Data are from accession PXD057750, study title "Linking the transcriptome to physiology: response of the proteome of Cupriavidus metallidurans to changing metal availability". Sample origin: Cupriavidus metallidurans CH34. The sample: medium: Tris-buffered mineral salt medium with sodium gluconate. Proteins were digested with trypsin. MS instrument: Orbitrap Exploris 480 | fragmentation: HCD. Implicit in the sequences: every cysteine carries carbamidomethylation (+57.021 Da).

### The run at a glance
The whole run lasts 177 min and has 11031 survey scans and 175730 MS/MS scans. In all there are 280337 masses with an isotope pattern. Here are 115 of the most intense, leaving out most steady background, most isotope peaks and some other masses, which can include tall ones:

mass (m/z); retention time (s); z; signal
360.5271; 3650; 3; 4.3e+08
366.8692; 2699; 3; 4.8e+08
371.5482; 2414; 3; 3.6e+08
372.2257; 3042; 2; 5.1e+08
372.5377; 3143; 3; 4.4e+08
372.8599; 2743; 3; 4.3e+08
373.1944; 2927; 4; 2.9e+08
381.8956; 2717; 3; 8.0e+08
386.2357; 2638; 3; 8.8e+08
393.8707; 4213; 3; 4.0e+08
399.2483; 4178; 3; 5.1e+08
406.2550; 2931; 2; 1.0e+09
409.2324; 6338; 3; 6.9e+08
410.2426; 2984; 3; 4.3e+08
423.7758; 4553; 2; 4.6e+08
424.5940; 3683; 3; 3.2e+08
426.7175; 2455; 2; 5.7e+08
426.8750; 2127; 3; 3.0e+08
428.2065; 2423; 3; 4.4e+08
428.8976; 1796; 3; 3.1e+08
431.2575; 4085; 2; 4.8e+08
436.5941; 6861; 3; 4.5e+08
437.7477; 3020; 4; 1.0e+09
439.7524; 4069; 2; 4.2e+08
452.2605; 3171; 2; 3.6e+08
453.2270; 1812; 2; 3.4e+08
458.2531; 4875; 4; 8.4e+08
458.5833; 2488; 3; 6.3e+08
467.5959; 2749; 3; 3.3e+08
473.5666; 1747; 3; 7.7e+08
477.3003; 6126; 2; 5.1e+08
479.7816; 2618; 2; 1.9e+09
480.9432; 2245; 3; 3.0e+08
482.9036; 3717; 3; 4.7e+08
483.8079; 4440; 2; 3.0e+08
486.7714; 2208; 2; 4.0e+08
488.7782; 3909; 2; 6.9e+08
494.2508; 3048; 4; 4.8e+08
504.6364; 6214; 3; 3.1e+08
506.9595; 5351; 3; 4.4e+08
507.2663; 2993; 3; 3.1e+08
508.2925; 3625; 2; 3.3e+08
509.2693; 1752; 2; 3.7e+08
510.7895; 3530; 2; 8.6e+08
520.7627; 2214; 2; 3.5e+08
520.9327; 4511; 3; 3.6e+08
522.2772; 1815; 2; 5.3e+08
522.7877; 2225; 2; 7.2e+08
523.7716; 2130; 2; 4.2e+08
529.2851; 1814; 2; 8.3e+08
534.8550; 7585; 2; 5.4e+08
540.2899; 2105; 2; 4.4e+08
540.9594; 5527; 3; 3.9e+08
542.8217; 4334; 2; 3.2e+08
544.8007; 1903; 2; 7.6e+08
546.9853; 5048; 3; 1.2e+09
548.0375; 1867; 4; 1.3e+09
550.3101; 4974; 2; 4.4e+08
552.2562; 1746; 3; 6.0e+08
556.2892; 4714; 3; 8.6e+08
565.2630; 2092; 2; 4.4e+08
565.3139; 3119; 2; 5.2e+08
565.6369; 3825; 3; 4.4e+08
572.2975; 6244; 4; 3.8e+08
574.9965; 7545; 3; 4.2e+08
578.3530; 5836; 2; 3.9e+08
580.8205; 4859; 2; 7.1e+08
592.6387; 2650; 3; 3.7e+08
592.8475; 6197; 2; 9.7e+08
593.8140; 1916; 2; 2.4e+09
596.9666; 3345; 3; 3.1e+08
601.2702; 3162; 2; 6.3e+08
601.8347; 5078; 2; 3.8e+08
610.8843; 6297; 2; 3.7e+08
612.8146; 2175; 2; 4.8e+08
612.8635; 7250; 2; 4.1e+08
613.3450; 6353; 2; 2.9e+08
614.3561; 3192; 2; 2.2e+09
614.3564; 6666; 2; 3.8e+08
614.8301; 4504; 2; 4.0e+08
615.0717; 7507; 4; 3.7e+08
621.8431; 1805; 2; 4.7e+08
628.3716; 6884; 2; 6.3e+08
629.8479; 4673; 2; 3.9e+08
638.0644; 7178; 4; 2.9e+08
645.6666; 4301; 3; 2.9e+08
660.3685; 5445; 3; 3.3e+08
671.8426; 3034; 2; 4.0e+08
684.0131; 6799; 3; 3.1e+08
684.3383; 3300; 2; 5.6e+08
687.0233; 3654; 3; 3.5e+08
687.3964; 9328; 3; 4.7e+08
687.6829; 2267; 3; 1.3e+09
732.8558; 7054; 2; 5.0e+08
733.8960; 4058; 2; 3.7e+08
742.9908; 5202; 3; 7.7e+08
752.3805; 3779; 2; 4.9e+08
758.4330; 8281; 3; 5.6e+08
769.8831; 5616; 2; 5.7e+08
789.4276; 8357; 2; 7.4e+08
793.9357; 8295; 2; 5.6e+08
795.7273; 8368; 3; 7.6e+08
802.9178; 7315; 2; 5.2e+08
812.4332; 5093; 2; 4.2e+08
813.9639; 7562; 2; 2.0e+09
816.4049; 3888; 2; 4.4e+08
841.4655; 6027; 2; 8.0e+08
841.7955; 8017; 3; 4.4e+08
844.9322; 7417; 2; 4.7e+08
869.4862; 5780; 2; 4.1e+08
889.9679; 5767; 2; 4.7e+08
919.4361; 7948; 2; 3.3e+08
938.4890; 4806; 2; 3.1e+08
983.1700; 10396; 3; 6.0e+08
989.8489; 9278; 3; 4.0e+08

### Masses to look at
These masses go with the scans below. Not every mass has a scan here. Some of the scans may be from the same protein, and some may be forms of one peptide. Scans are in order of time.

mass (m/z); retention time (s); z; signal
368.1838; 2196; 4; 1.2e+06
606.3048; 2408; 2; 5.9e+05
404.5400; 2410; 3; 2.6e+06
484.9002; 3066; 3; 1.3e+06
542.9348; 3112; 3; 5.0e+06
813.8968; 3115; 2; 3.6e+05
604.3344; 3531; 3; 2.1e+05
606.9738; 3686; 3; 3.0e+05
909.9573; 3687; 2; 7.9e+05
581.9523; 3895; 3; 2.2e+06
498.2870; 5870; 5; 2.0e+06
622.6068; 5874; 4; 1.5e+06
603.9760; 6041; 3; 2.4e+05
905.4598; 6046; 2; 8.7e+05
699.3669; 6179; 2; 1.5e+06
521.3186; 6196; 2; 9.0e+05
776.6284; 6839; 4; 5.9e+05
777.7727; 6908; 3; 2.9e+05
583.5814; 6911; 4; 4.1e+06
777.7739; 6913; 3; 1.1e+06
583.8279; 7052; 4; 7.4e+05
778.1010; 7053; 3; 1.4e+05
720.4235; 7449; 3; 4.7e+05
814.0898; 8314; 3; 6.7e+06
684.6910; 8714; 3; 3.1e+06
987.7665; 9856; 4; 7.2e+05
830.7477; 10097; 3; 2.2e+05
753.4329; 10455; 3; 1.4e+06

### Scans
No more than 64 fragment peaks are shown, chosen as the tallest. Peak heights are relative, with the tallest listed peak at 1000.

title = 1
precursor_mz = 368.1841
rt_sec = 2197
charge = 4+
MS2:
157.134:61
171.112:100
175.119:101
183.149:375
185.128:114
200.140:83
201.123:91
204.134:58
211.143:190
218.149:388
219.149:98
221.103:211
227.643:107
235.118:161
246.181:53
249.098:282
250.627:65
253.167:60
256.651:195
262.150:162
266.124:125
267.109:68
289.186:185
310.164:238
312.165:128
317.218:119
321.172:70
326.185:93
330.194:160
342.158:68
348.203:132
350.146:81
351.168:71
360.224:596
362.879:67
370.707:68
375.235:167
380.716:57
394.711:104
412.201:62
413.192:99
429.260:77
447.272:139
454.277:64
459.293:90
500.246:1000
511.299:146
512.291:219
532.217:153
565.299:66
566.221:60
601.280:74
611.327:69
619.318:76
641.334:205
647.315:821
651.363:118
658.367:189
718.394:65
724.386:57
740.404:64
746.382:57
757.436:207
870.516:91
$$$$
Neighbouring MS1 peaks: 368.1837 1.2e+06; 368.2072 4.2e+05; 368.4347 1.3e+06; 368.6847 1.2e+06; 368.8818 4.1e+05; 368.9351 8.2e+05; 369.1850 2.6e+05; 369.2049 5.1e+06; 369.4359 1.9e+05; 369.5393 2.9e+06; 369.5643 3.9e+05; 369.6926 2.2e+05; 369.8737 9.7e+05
Annotated peaks: 175.119 is y1 +R, 262.150 is y2 +S, 375.235 is y3 +I, 512.291 is y4 +H, 256.651 is y4 2+, 641.334 is y5 +E, 321.172 is y5 2+, 740.404 is y6 +V, 370.707 is y6 2+, 266.124 is b2 +QH, 312.165 is y5-H2O 2+, 249.098 is b2-NH3, 350.146 is b3-NH3, 566.221 is b5-NH3
Peptide matches: {"QHTTDFVEHISR": 0.99}
Protein: HTH cro/C1-type domain-containing protein (Rmet_2163, Q1LLD4)

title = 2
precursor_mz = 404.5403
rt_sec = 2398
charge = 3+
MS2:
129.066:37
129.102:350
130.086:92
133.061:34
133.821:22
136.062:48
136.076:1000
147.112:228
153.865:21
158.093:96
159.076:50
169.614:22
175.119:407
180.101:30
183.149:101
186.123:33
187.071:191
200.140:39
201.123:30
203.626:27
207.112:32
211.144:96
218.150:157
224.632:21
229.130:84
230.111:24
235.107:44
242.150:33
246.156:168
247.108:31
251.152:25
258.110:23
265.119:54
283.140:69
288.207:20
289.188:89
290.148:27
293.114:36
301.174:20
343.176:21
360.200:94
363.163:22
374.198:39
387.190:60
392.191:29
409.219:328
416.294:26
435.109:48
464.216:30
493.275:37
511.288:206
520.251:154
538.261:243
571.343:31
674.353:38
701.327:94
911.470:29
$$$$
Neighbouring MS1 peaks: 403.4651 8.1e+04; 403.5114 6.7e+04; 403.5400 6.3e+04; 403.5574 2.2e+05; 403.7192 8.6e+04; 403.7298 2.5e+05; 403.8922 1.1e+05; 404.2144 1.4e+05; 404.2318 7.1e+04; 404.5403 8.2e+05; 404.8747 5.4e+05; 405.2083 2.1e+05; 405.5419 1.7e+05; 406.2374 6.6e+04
Annotated peaks: 175.119 is y1 +R, 246.156 is y2 +A, 409.219 is y3 +Y, 538.261 is y4 +E, 701.327 is y5 +Y, 911.470 is y7 +PL, 511.288 is b5, 674.353 is b6 +Y, 158.093 is y1-NH3, 229.130 is y2-NH3, 392.191 is y3-NH3, 520.251 is y4-H2O, 283.140 is b3-H2O, 493.275 is b5-H2O, 183.149 is int(PL-CO), 186.123 is int(GK), 207.112 is int(YA-CO), 211.144 is int(PL), 235.107 is int(YA), 265.119 is int(YE-CO), 293.114 is int(YE), 136.076 is immonium Y
Peptide matches: {"DGKPLYEYAR": 0.99}
Protein: tRNA pseudouridine synthase B (truB, Q1LLR8)

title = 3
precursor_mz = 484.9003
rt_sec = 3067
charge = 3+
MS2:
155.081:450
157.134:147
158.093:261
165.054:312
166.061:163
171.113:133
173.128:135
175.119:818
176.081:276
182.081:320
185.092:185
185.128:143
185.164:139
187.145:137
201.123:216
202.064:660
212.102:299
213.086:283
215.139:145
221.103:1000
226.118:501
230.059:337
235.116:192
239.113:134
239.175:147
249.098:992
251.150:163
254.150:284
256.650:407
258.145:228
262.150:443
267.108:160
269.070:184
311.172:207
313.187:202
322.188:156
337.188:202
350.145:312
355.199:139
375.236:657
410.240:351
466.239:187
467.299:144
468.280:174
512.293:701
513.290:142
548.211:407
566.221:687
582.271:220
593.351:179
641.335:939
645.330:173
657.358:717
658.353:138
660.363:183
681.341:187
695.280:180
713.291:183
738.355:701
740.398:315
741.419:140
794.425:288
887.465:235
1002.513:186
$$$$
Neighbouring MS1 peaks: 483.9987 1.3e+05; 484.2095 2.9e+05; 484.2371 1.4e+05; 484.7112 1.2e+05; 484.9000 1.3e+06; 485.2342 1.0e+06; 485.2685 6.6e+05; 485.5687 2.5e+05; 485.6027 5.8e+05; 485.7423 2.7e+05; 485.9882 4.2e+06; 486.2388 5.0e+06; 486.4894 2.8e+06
Relative to scan 1, the neutral mass is about 17.03 Da lighter. Recurring here: scan 1's y1, y2, y3, y4, y4 2+, y5 and y6. Shifted by that mass: that scan's b2 to 249.098.
Annotated peaks: 175.119 is y1 +R, 262.150 is y2 +S, 375.236 is y3 +I, 512.293 is y4 +H, 256.650 is y4 2+, 641.335 is y5 +E, 740.398 is y6 +V, 887.465 is y7 +F, 1002.513 is y8 +D, 249.098 is b2 +[Gln->pyro-Glu]-QH, 350.145 is b3 +T, 566.221 is b5 +TD, 713.291 is b6 +F, 158.093 is y1-NH3, 548.211 is b5-H2O, 695.280 is b6-H2O, 221.103 is a2, 173.128 is int(IS-CO), 201.123 is int(IS), 239.113 is int(HT), 251.150 is int(HI), 267.108 is int(EH)
Peptide matches: {"[Gln->pyro-Glu]-QHTTDFVEHISR": 0.99}
Protein: HTH cro/C1-type domain-containing protein (Rmet_2163, Q1LLD4)

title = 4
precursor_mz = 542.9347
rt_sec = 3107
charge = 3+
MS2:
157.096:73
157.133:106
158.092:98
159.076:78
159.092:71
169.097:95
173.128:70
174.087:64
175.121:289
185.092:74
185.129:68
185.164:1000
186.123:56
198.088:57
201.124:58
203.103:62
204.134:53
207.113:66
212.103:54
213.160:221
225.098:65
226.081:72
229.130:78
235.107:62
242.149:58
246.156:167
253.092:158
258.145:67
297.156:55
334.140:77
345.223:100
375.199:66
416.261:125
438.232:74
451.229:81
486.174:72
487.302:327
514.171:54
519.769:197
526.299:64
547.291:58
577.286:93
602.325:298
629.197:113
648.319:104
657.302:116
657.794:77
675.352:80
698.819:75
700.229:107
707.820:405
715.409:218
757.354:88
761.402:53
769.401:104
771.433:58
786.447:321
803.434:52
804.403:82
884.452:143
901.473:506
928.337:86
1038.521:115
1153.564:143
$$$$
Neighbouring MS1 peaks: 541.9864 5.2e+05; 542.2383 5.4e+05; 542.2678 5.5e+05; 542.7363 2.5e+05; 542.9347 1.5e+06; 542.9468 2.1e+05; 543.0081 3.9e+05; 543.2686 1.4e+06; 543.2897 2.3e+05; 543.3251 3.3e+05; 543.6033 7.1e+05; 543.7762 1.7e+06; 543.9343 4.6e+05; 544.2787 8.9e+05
Annotated peaks: 175.121 is y1 +R, 246.156 is y2 +A, 345.223 is y3 +V, 416.261 is y4 +A, 487.302 is y5 +A, 602.325 is y6 +D, 715.409 is y7 +L, 786.447 is y8 +A, 901.473 is y9 +D, 1038.521 is y10 +H, 519.769 is y10 2+, 1153.564 is y11 +D, 577.286 is y11 2+, 657.302 is y12 2+ +C, 707.820 is y13 2+ +T, 757.354 is y14 2+ +V, 213.160 is b2 +LV, 158.092 is y1-NH3, 229.130 is y2-NH3, 884.452 is y9-NH3, 698.819 is y13-H2O 2+, 185.164 is a2, 157.133 is int(AL-CO), 173.128 is int(VT-CO), 185.129 is int(AL), 201.124 is int(VT), 225.098 is int(DH-CO), 242.149 is int(AAV), 253.092 is int(DH), 514.171 is int(TCDH)
Peptide matches: {"LVTCDHDALDAAVAR": 0.99}
Protein: tRNA pseudouridine synthase B (truB, Q1LLR8)

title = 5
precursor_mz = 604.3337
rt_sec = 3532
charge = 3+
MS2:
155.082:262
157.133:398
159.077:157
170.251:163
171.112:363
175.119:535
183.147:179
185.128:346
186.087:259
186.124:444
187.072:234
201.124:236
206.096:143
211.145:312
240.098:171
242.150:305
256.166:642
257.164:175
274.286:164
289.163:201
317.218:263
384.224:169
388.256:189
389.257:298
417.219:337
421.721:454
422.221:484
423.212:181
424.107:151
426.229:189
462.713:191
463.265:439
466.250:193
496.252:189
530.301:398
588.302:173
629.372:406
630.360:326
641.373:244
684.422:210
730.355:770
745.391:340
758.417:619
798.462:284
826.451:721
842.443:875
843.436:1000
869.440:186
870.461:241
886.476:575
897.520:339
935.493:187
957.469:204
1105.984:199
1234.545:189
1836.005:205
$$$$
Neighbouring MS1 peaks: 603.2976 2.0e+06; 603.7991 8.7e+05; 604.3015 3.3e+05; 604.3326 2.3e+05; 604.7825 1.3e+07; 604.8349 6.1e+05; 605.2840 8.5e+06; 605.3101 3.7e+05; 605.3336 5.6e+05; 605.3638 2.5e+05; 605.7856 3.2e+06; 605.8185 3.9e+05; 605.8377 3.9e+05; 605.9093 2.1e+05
Annotated peaks: 175.119 is y1 +R, 289.163 is y2 +N, 417.219 is y3 +Q, 530.301 is y4 +I, 629.372 is y5 +V, 758.417 is y6 +E, 886.476 is y7 +Q, 641.373 is b6, 826.451 is b8 +AN, 463.265 is b9 2+ +V, 869.440 is y7-NH3, 798.462 is a8, 384.224 is int(LAQA)
Peptide matches: {"RLAQATANVQEVIQNR": 0.99}
Protein: HTH cro/C1-type domain-containing protein (Rmet_2163, Q1LLD4)

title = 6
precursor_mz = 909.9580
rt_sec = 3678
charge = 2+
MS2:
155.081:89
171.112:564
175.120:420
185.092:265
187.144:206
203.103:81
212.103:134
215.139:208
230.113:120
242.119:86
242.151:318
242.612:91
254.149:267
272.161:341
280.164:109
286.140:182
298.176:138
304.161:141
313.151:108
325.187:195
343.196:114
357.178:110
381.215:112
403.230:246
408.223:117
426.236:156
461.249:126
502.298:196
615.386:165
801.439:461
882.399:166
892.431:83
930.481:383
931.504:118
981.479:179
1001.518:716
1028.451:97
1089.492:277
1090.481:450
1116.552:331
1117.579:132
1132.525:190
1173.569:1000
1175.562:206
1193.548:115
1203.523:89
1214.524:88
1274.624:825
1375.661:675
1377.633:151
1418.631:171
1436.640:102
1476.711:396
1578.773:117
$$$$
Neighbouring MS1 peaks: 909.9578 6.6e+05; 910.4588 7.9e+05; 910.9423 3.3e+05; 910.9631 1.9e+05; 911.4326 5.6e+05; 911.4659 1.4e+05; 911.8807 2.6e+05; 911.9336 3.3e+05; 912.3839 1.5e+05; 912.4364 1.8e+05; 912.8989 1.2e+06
Annotated peaks: 175.120 is y1 +R, 304.161 is y2 +E, 403.230 is y3 +V, 502.298 is y4 +V, 615.386 is y5 +I, 801.439 is y7 +GE, 930.481 is y8 +E, 1001.518 is y9 +A, 1116.552 is y10 +D, 1173.569 is y11 +G, 1274.624 is y12 +T, 1375.661 is y13 +T, 1476.711 is y14 +T, 171.112 is b2 +LG, 242.151 is b3 +A, 343.196 is b4 +T, 325.187 is b4-H2O, 426.236 is b5-H2O, 185.092 is int(TT-H2O), 203.103 is int(TT), 212.103 is int(GAT-H2O), 230.113 is int(GAT)
Peptide matches: {"LGATTTTGDAEGEIVVER": 0.99}
Protein: tRNA pseudouridine synthase B (truB, Q1LLR8)

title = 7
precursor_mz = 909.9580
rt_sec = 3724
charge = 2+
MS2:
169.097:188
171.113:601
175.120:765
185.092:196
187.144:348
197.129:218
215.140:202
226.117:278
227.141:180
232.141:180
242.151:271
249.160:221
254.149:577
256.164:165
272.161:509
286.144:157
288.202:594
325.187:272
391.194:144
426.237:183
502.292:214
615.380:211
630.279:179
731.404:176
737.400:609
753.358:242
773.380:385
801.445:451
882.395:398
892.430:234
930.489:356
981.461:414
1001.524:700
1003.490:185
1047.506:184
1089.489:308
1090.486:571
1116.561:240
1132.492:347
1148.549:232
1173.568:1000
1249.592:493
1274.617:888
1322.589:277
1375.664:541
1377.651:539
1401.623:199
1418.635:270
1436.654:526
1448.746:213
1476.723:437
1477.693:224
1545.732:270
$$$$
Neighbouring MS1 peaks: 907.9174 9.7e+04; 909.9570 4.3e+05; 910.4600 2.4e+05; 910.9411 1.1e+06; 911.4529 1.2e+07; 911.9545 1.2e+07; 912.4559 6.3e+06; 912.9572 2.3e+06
Same precursor as scan 6. The peaks in common include scan 6's y7, y8, y9, y10, y11, y12, y13 and y14.
Annotated peaks: 175.120 is y1 +R, 502.292 is y4 +VVE, 615.380 is y5 +I, 801.445 is y7 +GE, 930.489 is y8 +E, 1001.524 is y9 +A, 1116.561 is y10 +D, 1173.568 is y11 +G, 1274.617 is y12 +T, 1375.664 is y13 +T, 1476.723 is y14 +T, 171.113 is b2 +LG, 242.151 is b3 +A, 325.187 is b4-H2O, 426.237 is b5-H2O
Peptide matches: {"LGATTTTGDAEGEIVVER": 0.99}
Protein: tRNA pseudouridine synthase B (truB, Q1LLR8)

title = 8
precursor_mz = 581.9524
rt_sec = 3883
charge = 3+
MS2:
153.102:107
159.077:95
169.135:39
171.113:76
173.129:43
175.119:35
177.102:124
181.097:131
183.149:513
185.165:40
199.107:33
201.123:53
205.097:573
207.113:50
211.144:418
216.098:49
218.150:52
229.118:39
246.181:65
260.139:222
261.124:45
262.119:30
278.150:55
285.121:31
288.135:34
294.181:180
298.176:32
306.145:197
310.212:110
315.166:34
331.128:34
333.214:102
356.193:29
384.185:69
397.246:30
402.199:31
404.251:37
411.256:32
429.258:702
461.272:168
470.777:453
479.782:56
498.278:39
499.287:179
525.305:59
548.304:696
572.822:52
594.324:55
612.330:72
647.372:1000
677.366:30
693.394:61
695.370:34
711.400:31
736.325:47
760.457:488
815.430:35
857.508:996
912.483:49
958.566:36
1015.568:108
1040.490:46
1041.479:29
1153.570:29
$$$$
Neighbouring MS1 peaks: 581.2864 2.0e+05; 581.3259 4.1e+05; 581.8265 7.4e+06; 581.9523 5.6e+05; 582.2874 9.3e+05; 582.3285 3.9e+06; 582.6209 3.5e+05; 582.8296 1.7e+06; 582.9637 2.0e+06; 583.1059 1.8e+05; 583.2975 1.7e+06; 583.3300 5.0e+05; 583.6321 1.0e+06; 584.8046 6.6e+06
Annotated peaks: 218.150 is y2 +AK, 1040.490 is y9, 1153.570 is y10 +L, 201.123 is y2-NH3, 207.113 is a2
Peptide matches: {"FSQDLLDADKTYEAK": 0.40, "other": 0.60}
Protein: tRNA pseudouridine synthase B (truB, Q1LLR8), if the peptide is right
Probably co-isolated: FGTPLVSGASVK, 2+, precursor 581.83. Ions: 205.097 is b2, 246.181 is y2, 306.145 is b3, 333.214 is y3, 404.251 is y4, 461.272 is y5, 548.304 is y6, 647.372 is y7, 760.457 is y8, 857.508 is y9

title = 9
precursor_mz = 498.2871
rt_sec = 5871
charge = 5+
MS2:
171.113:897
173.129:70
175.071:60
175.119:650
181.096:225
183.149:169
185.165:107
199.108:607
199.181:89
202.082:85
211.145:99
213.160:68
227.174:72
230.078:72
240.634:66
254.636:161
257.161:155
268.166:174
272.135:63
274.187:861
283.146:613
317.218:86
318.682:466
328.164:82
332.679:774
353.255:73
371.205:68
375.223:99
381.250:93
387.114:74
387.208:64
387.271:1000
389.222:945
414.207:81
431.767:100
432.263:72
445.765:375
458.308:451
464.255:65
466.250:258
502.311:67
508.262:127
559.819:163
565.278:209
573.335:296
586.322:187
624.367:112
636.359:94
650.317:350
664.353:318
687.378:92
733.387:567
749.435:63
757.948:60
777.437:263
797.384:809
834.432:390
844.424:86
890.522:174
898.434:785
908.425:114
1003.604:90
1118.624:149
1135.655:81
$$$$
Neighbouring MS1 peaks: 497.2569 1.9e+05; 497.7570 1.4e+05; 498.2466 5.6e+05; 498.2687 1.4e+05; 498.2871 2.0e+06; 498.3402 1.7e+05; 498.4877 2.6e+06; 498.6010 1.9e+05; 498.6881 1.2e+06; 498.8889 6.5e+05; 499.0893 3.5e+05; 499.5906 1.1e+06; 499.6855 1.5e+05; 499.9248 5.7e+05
Annotated peaks: 175.119 is y1 +R, 274.187 is y2 +V, 387.271 is y3 +L, 458.308 is y4 +A, 573.335 is y5 +D, 687.378 is y6 +N, 272.135 is b2 +RD, 371.205 is b3 +V, 508.262 is b4 +H, 254.636 is b4 2+, 565.278 is b5 +G, 283.146 is b5 2+, 664.353 is b6 +V, 332.679 is b6 2+, 777.437 is b7 +L, 389.222 is b7 2+, 890.522 is b8 +L, 445.765 is b8 2+, 1003.604 is b9 +L, 502.311 is b9 2+, 1118.624 is b10 +D, 559.819 is b10 2+, 257.161 is y2-NH3, 636.359 is a6, 171.113 is int(LG), 175.071 is int(SS), 183.149 is int(PL-CO), 185.165 is int(VL-CO), 199.181 is int(LL-CO), 202.082 is int(SN), 211.145 is int(PL), 213.160 is int(VL), 227.174 is int(LL), 230.078 is int(ND), 268.166 is int(PLG), 381.250 is int(PLGL)
Peptide matches: {"RDVHGVLLLDKPLGLSSNDALVR": 0.99}
Protein: tRNA pseudouridine synthase B (truB, Q1LLR8)

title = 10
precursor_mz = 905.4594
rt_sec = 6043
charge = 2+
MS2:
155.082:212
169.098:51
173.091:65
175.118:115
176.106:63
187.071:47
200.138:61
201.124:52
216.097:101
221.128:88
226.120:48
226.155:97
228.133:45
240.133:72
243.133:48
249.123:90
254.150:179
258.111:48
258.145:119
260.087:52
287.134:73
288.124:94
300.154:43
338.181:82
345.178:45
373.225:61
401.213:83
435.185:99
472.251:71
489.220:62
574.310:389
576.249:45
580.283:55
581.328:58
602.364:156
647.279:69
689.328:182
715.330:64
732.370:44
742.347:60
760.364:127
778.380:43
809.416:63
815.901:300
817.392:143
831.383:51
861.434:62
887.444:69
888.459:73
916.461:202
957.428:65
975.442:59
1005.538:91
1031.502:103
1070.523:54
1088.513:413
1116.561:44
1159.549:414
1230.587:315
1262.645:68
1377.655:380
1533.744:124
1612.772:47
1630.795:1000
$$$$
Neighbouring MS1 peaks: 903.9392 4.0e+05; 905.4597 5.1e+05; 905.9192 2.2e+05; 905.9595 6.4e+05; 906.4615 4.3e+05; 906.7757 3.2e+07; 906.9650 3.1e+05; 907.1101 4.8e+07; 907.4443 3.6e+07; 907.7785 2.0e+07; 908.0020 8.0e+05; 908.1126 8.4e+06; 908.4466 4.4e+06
Annotated peaks: 581.328 is y5, 809.416 is y7 +PM, 1005.538 is y9 +VP, 1262.645 is y11 +EQ, 249.123 is b2 +FT, 435.185 is b4 +GE, 888.459 is y8-H2O, 1116.561 is y10-NH3, 221.128 is a2
Peptide matches: {"FTGEIEQVPPMYSALK": 0.90}
Protein: tRNA pseudouridine synthase B (truB, Q1LLR8)

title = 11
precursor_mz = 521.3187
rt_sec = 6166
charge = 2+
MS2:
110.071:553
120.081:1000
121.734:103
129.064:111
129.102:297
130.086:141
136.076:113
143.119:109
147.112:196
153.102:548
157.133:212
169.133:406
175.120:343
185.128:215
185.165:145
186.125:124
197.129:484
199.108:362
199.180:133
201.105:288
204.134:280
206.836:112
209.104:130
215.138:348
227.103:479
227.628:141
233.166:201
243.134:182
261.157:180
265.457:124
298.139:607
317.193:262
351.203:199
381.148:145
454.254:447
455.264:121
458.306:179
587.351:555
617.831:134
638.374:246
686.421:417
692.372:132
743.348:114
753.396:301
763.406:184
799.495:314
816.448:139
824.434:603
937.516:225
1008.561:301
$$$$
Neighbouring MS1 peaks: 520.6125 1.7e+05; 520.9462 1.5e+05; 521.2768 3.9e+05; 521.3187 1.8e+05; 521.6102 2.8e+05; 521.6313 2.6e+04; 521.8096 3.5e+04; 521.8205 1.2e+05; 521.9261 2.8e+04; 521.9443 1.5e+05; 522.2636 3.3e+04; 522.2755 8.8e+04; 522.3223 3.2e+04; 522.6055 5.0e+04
Annotated peaks: 175.120 is y1 +R, 458.306 is y4 +VLA, 587.351 is y5 +E, 686.421 is y6 +V, 799.495 is y7 +L, 243.134 is b2 +EL, 215.138 is a2
Peptide matches: {"ELLVEVLAR": 0.99}
Protein: HTH cro/C1-type domain-containing protein (Rmet_2163, Q1LLD4)
Probably co-isolated: VPMPEALADAIHAAR, 3+, precursor 521.28. Ions: 197.129 is b2, 317.193 is y3, 454.254 is y4, 638.374 is y6, 753.396 is y7, 824.434 is y8, 937.516 is y9, 1008.561 is y10

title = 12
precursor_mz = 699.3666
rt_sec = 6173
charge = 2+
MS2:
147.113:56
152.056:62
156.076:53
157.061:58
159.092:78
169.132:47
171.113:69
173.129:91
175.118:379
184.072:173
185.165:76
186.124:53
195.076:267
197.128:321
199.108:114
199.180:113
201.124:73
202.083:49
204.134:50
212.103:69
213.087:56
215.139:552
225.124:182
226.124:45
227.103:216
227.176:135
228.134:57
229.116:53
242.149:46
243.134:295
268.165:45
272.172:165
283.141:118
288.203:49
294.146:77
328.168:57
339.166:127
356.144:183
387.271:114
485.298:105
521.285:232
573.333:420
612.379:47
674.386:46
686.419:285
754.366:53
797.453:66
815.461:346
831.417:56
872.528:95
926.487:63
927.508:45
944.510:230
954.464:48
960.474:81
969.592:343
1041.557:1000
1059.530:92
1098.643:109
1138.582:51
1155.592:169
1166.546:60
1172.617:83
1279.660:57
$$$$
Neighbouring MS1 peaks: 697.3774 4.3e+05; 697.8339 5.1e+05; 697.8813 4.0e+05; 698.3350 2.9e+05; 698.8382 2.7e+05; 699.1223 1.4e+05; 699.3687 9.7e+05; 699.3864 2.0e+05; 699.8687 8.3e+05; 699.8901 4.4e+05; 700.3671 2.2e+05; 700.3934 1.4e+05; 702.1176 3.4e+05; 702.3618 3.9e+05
Annotated peaks: 175.118 is y1 +R, 288.203 is y2 +L, 387.271 is y3 +V, 573.333 is y5 +GE, 686.419 is y6 +L, 815.461 is y7 +E, 944.510 is y8 +E, 1041.557 is y9 +P, 521.285 is y9 2+, 1155.592 is y10 +N, 243.134 is b2 +EL, 797.453 is y7-H2O, 926.487 is y8-H2O, 1138.582 is y10-NH3, 225.124 is b2-H2O, 339.166 is b3-H2O, 215.139 is a2, 171.113 is int(LG), 199.108 is int(PE-CO), 201.124 is int(EV-CO), 212.103 is int(NP), 227.103 is int(PE), 228.134 is int(LN), 229.116 is int(EV), 356.144 is int(PEE)
Peptide matches: {"ELNPEELGEVLR": 0.99}
Protein: HTH cro/C1-type domain-containing protein (Rmet_2163, Q1LLD4)

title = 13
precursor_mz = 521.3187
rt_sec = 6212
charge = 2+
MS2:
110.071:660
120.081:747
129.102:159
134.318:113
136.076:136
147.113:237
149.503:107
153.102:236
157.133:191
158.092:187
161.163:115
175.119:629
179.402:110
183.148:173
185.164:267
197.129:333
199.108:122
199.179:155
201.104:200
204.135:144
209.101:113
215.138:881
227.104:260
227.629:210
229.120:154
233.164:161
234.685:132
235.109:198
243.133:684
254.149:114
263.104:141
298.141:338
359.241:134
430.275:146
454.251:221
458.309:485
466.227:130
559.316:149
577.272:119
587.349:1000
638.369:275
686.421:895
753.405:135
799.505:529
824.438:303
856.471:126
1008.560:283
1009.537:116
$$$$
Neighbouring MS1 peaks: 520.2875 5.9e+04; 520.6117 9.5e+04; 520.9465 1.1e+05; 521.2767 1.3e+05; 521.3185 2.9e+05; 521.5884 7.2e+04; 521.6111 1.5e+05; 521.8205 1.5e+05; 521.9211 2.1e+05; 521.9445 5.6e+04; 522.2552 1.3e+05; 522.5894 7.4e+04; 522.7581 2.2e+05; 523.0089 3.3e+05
The same precursor as scan 11. Shared peaks include that scan's b2, y1, y4, y5, y6 and y7.
Annotated peaks: 175.119 is y1 +R, 359.241 is y3 +LA, 458.309 is y4 +V, 587.349 is y5 +E, 686.421 is y6 +V, 799.505 is y7 +L, 243.133 is b2 +EL, 158.092 is y1-NH3, 215.138 is a2, 229.120 is int(VE)
Peptide matches: {"ELLVEVLAR": 0.99}
Protein: HTH cro/C1-type domain-containing protein (Rmet_2163, Q1LLD4)
Probably co-isolated: VPMPEALADAIHAAR, 3+, precursor 521.28. Ions: 197.129 is b2, 454.251 is y4, 753.405 is y7, 824.438 is y8, 1008.560 is y10

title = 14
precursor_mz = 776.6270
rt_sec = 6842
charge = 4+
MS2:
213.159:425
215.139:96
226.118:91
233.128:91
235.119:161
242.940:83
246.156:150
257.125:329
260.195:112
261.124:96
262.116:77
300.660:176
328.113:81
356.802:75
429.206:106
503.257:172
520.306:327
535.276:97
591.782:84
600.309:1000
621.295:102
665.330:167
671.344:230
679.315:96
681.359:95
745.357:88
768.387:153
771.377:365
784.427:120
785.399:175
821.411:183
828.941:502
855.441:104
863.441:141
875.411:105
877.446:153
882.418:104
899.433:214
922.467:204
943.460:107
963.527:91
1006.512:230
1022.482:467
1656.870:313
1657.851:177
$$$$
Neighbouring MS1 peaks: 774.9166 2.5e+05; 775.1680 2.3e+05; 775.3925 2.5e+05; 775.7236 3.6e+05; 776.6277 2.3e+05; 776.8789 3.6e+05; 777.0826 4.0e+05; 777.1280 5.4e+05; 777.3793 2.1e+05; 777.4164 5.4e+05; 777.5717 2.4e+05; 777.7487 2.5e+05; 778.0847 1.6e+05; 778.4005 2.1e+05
Annotated peaks: 246.156 is y2 +AR, 503.257 is y5 +GAE, 600.309 is y6 +P, 300.660 is y6 2+, 671.344 is y7 +A, 785.399 is y8 +N, 899.433 is y9 +N, 429.206 is b4, 665.330 is b6 +VH, 1022.482 is b9 +LED, 679.315 is b12 2+ +PHT, 771.377 is b14 2+ +LA, 877.446 is b16 2+ +VL, 882.418 is y9-NH3, 213.159 is int(VL), 215.139 is int(TL), 226.118 is int(APG), 235.119 is int(PH), 262.116 is int(FN)
Peptide matches: {"ADLEVHLEDPHTLAVLCSGFNNAPGAEAR": 0.90}
Protein: HTH cro/C1-type domain-containing protein (Rmet_2163, Q1LLD4)

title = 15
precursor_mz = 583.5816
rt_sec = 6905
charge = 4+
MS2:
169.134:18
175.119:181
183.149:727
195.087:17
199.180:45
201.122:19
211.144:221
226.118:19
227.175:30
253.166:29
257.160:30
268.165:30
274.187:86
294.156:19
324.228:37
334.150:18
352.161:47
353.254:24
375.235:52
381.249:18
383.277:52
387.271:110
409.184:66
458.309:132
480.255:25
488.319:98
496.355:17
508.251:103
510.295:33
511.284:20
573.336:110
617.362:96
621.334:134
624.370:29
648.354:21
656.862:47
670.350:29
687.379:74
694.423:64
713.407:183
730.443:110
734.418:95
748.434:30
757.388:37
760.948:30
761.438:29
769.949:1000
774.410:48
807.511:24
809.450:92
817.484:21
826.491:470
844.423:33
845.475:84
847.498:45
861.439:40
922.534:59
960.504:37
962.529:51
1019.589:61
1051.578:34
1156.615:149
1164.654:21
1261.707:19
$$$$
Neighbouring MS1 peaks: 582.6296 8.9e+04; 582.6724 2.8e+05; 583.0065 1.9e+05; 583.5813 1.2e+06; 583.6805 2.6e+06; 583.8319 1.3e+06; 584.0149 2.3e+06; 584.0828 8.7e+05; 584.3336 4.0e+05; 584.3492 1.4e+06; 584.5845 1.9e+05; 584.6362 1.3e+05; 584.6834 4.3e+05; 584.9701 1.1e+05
Against scan 9, this peptide measures about 156.10 Da lighter. Recurring here: scan 9's y1, y2, y3, y4, y5 and y6. Shifted by that mass: scan 9's b4 to 352.161 (b3 here), b5 to 409.184 (b4 here), b6 to 508.251 (b5 here), b7 to 621.334 (b6 here), b8 to 734.418 (b7 here).
Annotated peaks: 175.119 is y1 +R, 274.187 is y2 +V, 387.271 is y3 +L, 458.309 is y4 +A, 573.336 is y5 +D, 687.379 is y6 +N, 774.410 is y7 +S, 861.439 is y8 +S, 352.161 is b3 +DVH, 409.184 is b4 +G, 508.251 is b5 +V, 621.334 is b6 +L, 734.418 is b7 +L, 847.498 is b8 +L, 962.529 is b9 +D, 257.160 is y2-NH3, 670.350 is y6-NH3, 757.388 is y7-NH3, 844.423 is y8-NH3, 334.150 is b3-H2O, 480.255 is a5, 268.165 is int(PLG), 294.156 is int(VHG), 381.249 is int(PLGL)
Peptide matches: {"DVHGVLLLDKPLGLSSNDALVR": 0.99}
Protein: tRNA pseudouridine synthase B (truB, Q1LLR8)

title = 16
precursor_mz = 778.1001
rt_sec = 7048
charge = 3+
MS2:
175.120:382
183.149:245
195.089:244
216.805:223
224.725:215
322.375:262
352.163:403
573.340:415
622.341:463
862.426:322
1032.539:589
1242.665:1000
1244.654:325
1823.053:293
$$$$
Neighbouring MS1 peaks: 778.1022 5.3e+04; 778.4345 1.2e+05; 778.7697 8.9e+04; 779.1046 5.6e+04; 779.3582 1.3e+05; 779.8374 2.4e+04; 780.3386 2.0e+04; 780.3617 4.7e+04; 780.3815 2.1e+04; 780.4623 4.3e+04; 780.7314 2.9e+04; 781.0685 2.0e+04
Relative to scan 15, the neutral mass is about 0.98 Da heavier. Shared peaks include scan 15's b3, y1 and y5. Shifted by that mass: scan 15's y8 to 862.426.
Annotated peaks: 175.120 is y1 +R, 573.340 is y5, 862.426 is y8 +SSN[Deamidated], 1032.539 is y10 +GL, 1242.665 is y12 +PL, 352.163 is b3 +DVH, 195.089 is int(HG)
Peptide matches: {"DVHGVLLLDKPLGLSSN[Deamidated]DALVR": 0.90}
Protein: tRNA pseudouridine synthase B (truB, Q1LLR8)

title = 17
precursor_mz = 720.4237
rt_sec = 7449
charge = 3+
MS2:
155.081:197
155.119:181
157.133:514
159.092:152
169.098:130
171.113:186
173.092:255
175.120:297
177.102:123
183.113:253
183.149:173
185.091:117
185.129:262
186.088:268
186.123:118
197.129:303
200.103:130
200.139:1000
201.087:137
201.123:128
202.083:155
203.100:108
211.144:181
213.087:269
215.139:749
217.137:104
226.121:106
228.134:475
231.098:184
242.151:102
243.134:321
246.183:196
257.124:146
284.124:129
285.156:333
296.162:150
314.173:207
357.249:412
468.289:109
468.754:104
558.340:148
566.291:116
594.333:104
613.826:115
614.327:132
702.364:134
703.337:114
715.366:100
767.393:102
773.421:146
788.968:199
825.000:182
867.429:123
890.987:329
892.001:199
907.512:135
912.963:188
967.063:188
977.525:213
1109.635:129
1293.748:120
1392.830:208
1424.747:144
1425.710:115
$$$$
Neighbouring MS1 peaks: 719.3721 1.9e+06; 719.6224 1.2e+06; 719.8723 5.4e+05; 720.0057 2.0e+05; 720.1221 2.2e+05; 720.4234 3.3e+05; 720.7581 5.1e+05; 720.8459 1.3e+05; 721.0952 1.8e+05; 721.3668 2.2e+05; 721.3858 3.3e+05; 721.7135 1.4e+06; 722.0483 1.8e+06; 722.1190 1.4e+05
Annotated peaks: 246.183 is y2 +VK, 1109.635 is y10, 1293.748 is y12 +AL, 1392.830 is y13 +V, 788.968 is y15 2+ +AI, 228.134 is b2 +NL, 285.156 is b3 +G, 566.291 is b6-NH3, 200.139 is a2, 257.124 is int(NAA), 296.162 is int(EAL-H2O), 314.173 is int(EAL)
Peptide matches: {"NLGLNAAIVALPRPEEALAVK": 0.85, "other": 0.15}
Protein: HTH cro/C1-type domain-containing protein (Rmet_2163, Q1LLD4)

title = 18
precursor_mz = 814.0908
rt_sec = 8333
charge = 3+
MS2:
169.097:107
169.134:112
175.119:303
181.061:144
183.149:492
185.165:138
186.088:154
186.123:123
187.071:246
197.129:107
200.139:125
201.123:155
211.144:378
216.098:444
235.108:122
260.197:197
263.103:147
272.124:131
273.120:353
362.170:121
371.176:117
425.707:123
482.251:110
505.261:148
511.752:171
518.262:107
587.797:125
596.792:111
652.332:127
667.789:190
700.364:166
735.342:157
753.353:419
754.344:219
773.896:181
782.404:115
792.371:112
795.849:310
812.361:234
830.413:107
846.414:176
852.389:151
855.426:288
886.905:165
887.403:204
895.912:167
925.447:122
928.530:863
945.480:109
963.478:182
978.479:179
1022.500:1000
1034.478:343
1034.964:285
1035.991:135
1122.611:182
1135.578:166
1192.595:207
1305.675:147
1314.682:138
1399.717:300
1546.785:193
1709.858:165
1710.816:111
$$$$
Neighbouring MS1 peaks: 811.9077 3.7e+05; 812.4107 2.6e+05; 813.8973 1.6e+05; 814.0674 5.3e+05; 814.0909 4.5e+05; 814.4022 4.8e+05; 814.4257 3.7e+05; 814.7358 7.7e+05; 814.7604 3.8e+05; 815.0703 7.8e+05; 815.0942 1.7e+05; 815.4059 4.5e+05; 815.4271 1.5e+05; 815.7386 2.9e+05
Annotated peaks: 505.261 is y5, 652.332 is y6 +F, 812.361 is y7 +C, 925.447 is y8 +L, 1022.500 is y9 +P, 511.752 is y9 2+, 753.353 is b8, 425.707 is b9 2+ +P, 963.478 is b10 +L, 482.251 is b10 2+, 1135.578 is b12 +AT, 1192.595 is b13 +G, 1305.675 is b14 +L, 735.342 is b8-H2O, 945.480 is b10-H2O, 587.797 is b13-H2O 2+, 371.176 is int(PLC)
Peptide matches: {"AGHTGTLDPLATGLLPLCFGEATK": 0.90}
Protein: tRNA pseudouridine synthase B (truB, Q1LLR8)

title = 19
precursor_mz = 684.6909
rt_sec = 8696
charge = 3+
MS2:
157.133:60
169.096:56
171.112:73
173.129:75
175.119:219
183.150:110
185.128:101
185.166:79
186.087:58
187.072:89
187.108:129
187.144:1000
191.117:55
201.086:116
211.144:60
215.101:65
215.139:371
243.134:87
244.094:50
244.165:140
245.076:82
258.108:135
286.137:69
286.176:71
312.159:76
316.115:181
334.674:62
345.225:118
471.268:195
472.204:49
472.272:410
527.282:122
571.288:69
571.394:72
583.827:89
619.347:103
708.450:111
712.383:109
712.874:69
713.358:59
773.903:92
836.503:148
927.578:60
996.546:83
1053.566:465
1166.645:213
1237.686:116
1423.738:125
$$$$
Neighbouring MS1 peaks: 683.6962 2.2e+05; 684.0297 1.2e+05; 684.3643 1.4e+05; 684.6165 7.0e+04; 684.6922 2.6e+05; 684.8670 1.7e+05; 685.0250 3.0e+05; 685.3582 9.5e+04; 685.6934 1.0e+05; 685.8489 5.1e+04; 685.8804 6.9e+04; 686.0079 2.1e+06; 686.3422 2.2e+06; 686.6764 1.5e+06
Annotated peaks: 175.119 is y1 +R, 345.225 is y3 +GL, 571.394 is y5 +LI, 708.450 is y6 +H, 836.503 is y8 +GA, 996.546 is y9 +C, 1053.566 is y10 +G, 527.282 is y10 2+, 1166.645 is y11 +L, 583.827 is y11 2+, 1237.686 is y12 +A, 619.347 is y12 2+, 1423.738 is y14 +GE, 712.383 is y14 2+, 215.139 is b2 +TL, 286.176 is b3 +A, 187.144 is a2, 157.133 is int(LA-CO), 171.112 is int(LG), 185.128 is int(LA), 187.072 is int(GE), 187.108 is int(DV-CO), 201.086 is int(AE), 215.101 is int(DV), 245.076 is int(ED), 258.108 is int(GEA), 316.115 is int(AED)
Peptide matches: {"TLAEDVGEALGCGAHLIGLR": 0.99}
Protein: tRNA pseudouridine synthase B (truB, Q1LLR8)

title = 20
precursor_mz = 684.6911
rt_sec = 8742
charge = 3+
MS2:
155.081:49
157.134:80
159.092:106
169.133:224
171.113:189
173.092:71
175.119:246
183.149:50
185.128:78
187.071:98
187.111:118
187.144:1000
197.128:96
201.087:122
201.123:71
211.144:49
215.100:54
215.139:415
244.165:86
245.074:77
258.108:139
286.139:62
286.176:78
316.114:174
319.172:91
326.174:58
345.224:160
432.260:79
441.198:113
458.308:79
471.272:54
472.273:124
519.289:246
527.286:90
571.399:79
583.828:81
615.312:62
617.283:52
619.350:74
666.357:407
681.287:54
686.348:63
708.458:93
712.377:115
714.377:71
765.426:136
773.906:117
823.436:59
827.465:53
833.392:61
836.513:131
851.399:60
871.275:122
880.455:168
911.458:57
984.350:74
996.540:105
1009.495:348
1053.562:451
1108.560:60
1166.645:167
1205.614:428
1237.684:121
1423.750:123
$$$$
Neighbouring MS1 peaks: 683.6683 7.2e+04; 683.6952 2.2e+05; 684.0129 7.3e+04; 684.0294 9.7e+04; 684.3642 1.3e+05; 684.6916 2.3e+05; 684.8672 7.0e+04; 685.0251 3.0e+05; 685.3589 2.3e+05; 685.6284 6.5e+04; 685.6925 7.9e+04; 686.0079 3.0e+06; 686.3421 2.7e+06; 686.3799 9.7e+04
The same precursor as scan 19. Recurring here: scan 19's y10, y10 2+, y11, y11 2+, y12, y12 2+, y14 and y14 2+.
Annotated peaks: 175.119 is y1 +R, 345.224 is y3 +GL, 458.308 is y4 +I, 571.399 is y5 +L, 708.458 is y6 +H, 836.513 is y8 +GA, 996.540 is y9 +C, 1053.562 is y10 +G, 527.286 is y10 2+, 1166.645 is y11 +L, 583.828 is y11 2+, 1237.684 is y12 +A, 619.350 is y12 2+, 1423.750 is y14 +GE, 712.377 is y14 2+, 215.139 is b2 +TL, 286.176 is b3 +A, 197.128 is b2-H2O, 187.144 is a2, 157.134 is int(LA-CO), 171.113 is int(LG), 173.092 is int(AE-CO), 185.128 is int(LA), 187.071 is int(GE), 201.087 is int(AE), 258.108 is int(GEA), 286.139 is int(VGE), 316.114 is int(AED)
Peptide matches: {"TLAEDVGEALGCGAHLIGLR": 0.99}
Protein: tRNA pseudouridine synthase B (truB, Q1LLR8)

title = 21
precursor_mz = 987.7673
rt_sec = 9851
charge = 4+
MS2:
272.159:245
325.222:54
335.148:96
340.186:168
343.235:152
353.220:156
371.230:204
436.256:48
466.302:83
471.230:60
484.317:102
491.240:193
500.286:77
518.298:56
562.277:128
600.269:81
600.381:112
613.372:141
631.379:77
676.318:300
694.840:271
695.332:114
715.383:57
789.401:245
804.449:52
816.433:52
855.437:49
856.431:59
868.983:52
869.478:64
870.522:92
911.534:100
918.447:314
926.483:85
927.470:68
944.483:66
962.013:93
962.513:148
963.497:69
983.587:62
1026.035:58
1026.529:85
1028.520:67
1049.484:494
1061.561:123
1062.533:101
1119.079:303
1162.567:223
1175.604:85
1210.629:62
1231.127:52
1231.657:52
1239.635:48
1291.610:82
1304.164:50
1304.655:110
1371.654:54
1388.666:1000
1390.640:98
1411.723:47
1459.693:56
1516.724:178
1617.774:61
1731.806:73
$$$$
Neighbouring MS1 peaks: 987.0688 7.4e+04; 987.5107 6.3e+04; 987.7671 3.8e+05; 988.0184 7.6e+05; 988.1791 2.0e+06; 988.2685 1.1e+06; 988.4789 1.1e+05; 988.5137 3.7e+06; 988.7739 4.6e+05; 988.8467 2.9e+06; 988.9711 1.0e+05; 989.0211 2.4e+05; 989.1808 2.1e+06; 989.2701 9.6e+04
Annotated peaks: 600.381 is y5, 911.534 is y8 +PVD, 804.449 is y15 2+, 868.983 is y16 2+ +E, 926.483 is y17 2+ +D, 962.013 is y18 2+ +A, 1026.035 is y19 2+ +Q, 1061.561 is y20 2+ +A, 1119.079 is y21 2+ +D, 1175.604 is y22 2+ +I, 1239.635 is y23 2+ +Q, 1304.164 is y24 2+ +E, 272.159 is b3 +TAV, 1028.520 is b11, 1231.127 is y23-NH3 2+, 1210.629 is b13-H2O, 869.478 is y16 2+ iso1, 962.513 is y18 2+ iso1, 1026.529 is y19 2+ iso1, 1304.655 is y24 2+ iso1
Peptide matches: {"TAVGDLTLEGAVTLEQIDAQADEARPGMLAPVDALLQR": 0.90}
Protein: tRNA pseudouridine synthase B (truB, Q1LLR8)
Probably co-isolated: TLGVIFPAALTFNTGAPEIMEINAGVCR, 3+, precursor 988.18. Ions: 335.148 is y2, 371.230 is b4, 491.240 is y4, 562.277 is y5, 631.379 is b6, 676.318 is y6, 789.401 is y7, 918.447 is y8, 983.587 is b10, 1049.484 is y9, 1162.567 is y10, 1291.610 is y11, 1388.666 is y12, 1459.693 is y13, 1516.724 is y14, 1617.774 is y15, 1731.806 is y16

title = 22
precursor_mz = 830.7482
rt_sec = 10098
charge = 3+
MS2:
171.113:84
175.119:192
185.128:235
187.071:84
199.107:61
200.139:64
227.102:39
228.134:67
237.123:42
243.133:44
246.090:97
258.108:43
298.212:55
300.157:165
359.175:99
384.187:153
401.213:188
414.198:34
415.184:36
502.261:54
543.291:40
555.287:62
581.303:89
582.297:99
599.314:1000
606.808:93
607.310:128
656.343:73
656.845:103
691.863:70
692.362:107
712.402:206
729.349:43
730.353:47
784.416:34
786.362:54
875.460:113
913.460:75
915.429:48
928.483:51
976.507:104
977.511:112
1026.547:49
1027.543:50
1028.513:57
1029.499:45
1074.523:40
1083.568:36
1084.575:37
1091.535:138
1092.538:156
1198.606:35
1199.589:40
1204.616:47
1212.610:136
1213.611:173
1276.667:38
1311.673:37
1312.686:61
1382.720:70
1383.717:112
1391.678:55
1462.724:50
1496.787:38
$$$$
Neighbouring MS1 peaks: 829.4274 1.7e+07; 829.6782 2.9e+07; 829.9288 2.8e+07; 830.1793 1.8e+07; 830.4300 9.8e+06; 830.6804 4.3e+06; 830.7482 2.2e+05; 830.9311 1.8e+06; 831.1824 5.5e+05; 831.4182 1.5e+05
Annotated peaks: no assignments
Peptide matches: none found
Several fragments fit a peptide of similar m/z: LALEGDKGELGEVAIMNLADALDTYIPTPER, 4+, precursor 829.43. Ions: 175.119 is y1, 185.128 is b2, 298.212 is b3, 401.213 is y3, 502.261 is y4, 599.314 is y5, 712.402 is y6, 784.416 is b8, 875.460 is y7, 913.460 is b9, 976.507 is y8, 1026.547 is b10, 1083.568 is b11, 1091.535 is y9, 1204.616 is y10, 1212.610 is b12, 1311.673 is b13, 1382.720 is b14

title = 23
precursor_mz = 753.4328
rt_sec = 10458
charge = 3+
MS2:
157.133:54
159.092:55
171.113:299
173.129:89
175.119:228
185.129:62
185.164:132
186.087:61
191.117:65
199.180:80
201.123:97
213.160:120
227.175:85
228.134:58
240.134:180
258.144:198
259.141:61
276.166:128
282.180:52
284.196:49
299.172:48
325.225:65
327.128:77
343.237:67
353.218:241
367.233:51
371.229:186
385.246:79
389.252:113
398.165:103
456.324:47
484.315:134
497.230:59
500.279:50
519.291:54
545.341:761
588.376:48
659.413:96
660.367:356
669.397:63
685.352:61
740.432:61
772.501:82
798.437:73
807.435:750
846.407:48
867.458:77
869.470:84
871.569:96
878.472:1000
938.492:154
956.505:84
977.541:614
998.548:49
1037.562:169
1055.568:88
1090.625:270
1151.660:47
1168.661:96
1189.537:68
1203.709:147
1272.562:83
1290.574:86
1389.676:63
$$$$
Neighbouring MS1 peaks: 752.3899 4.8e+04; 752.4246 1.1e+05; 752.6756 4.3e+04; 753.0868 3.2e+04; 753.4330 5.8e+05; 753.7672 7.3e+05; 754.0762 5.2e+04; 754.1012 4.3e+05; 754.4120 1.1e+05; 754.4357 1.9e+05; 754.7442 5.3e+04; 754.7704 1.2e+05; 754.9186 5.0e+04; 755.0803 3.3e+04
Annotated peaks: 175.119 is y1 +R, 276.166 is y2 +T, 389.252 is y3 +L, 545.341 is y5 +GV, 660.367 is y6 +D, 807.435 is y7 +F, 878.472 is y8 +A, 977.541 is y9 +V, 1090.625 is y10 +L, 1203.709 is y11 +L, 171.113 is b2 +AV, 258.144 is b3 +S, 371.229 is b4 +L, 484.315 is b5 +I, 669.397 is b7 +GQ, 740.432 is b8 +A, 869.470 is b9 +E, 956.505 is b10 +S, 1055.568 is b11 +V, 1168.661 is b12 +L, 259.141 is y2-NH3, 240.134 is b3-H2O, 353.218 is b4-H2O, 938.492 is b10-H2O, 1037.562 is b11-H2O, 343.237 is a4, 173.129 is int(SL-CO), 185.164 is int(VL-CO), 186.087 is int(GQ), 199.180 is int(LI-CO), 201.123 is int(SL), 213.160 is int(VL), 227.175 is int(LI), 284.196 is int(LIG), 299.172 is int(IGQ)
Peptide matches: {"AVSLIGQAESVLLVAFDGVLTR": 0.99}
Protein: HTH cro/C1-type domain-containing protein (Rmet_2163, Q1LLD4)

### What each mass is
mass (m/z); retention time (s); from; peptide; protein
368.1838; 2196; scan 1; QHTTDFVEHISR; HTH cro/C1-type domain-containing protein (Q1LLD4)
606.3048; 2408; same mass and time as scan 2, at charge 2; DGKPLYEYAR; truB
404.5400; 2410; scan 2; DGKPLYEYAR; truB
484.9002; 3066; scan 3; [Gln->pyro-Glu]-QHTTDFVEHISR; HTH cro/C1-type domain-containing protein (Q1LLD4)
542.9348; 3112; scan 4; LVTCDHDALDAAVAR; truB
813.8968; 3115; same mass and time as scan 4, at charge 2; LVTCDHDALDAAVAR; truB
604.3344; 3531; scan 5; RLAQATANVQEVIQNR; HTH cro/C1-type domain-containing protein (Q1LLD4)
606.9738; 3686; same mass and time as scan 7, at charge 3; LGATTTTGDAEGEIVVER; truB
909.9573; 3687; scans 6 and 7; LGATTTTGDAEGEIVVER; truB
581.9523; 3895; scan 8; FSQDLLDADKTYEAK (only a guess); truB, if the peptide is right
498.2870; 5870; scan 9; RDVHGVLLLDKPLGLSSNDALVR; truB
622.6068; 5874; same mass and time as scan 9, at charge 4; RDVHGVLLLDKPLGLSSNDALVR; truB
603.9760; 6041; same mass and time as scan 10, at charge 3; FTGEIEQVPPMYSALK; truB
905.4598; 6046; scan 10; FTGEIEQVPPMYSALK; truB
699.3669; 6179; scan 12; ELNPEELGEVLR; HTH cro/C1-type domain-containing protein (Q1LLD4)
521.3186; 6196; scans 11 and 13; ELLVEVLAR; HTH cro/C1-type domain-containing protein (Q1LLD4)
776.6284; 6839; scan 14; ADLEVHLEDPHTLAVLCSGFNNAPGAEAR; HTH cro/C1-type domain-containing protein (Q1LLD4)
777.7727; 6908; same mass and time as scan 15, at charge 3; DVHGVLLLDKPLGLSSNDALVR; truB
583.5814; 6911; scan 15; DVHGVLLLDKPLGLSSNDALVR; truB
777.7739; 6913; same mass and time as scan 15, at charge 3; DVHGVLLLDKPLGLSSNDALVR; truB
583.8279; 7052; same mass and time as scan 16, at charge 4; DVHGVLLLDKPLGLSSN[Deamidated]DALVR; truB
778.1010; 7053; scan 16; DVHGVLLLDKPLGLSSN[Deamidated]DALVR; truB
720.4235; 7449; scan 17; NLGLNAAIVALPRPEEALAVK; HTH cro/C1-type domain-containing protein (Q1LLD4)
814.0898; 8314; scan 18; AGHTGTLDPLATGLLPLCFGEATK; truB
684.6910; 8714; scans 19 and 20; TLAEDVGEALGCGAHLIGLR; truB
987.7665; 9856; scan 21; TAVGDLTLEGAVTLEQIDAQADEARPGMLAPVDALLQR; truB
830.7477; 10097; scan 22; no label; -
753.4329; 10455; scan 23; AVSLIGQAESVLLVAFDGVLTR; HTH cro/C1-type domain-containing protein (Q1LLD4)

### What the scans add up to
- Scans 1, 3, 5, 11, 12, 13, 14, 17 and 23: 7 peptides of HTH cro/C1-type domain-containing protein (Rmet_2163, Q1LLD4). These scans cover residues 47-58, 207-218, 281-289, 366-394, 407-427, 493-508 and 611-632 of its 710 residues.
- Scans 2, 4, 6, 7, 9, 10, 15, 16, 18, 19, 20 and 21: 9 peptides of tRNA pseudouridine synthase B (truB, Q1LLR8). These scans cover residues 15-37, 47-70, 88-136, 138-147, 190-209 and 211-248 of its 314 residues. Scan 8 may belong here too.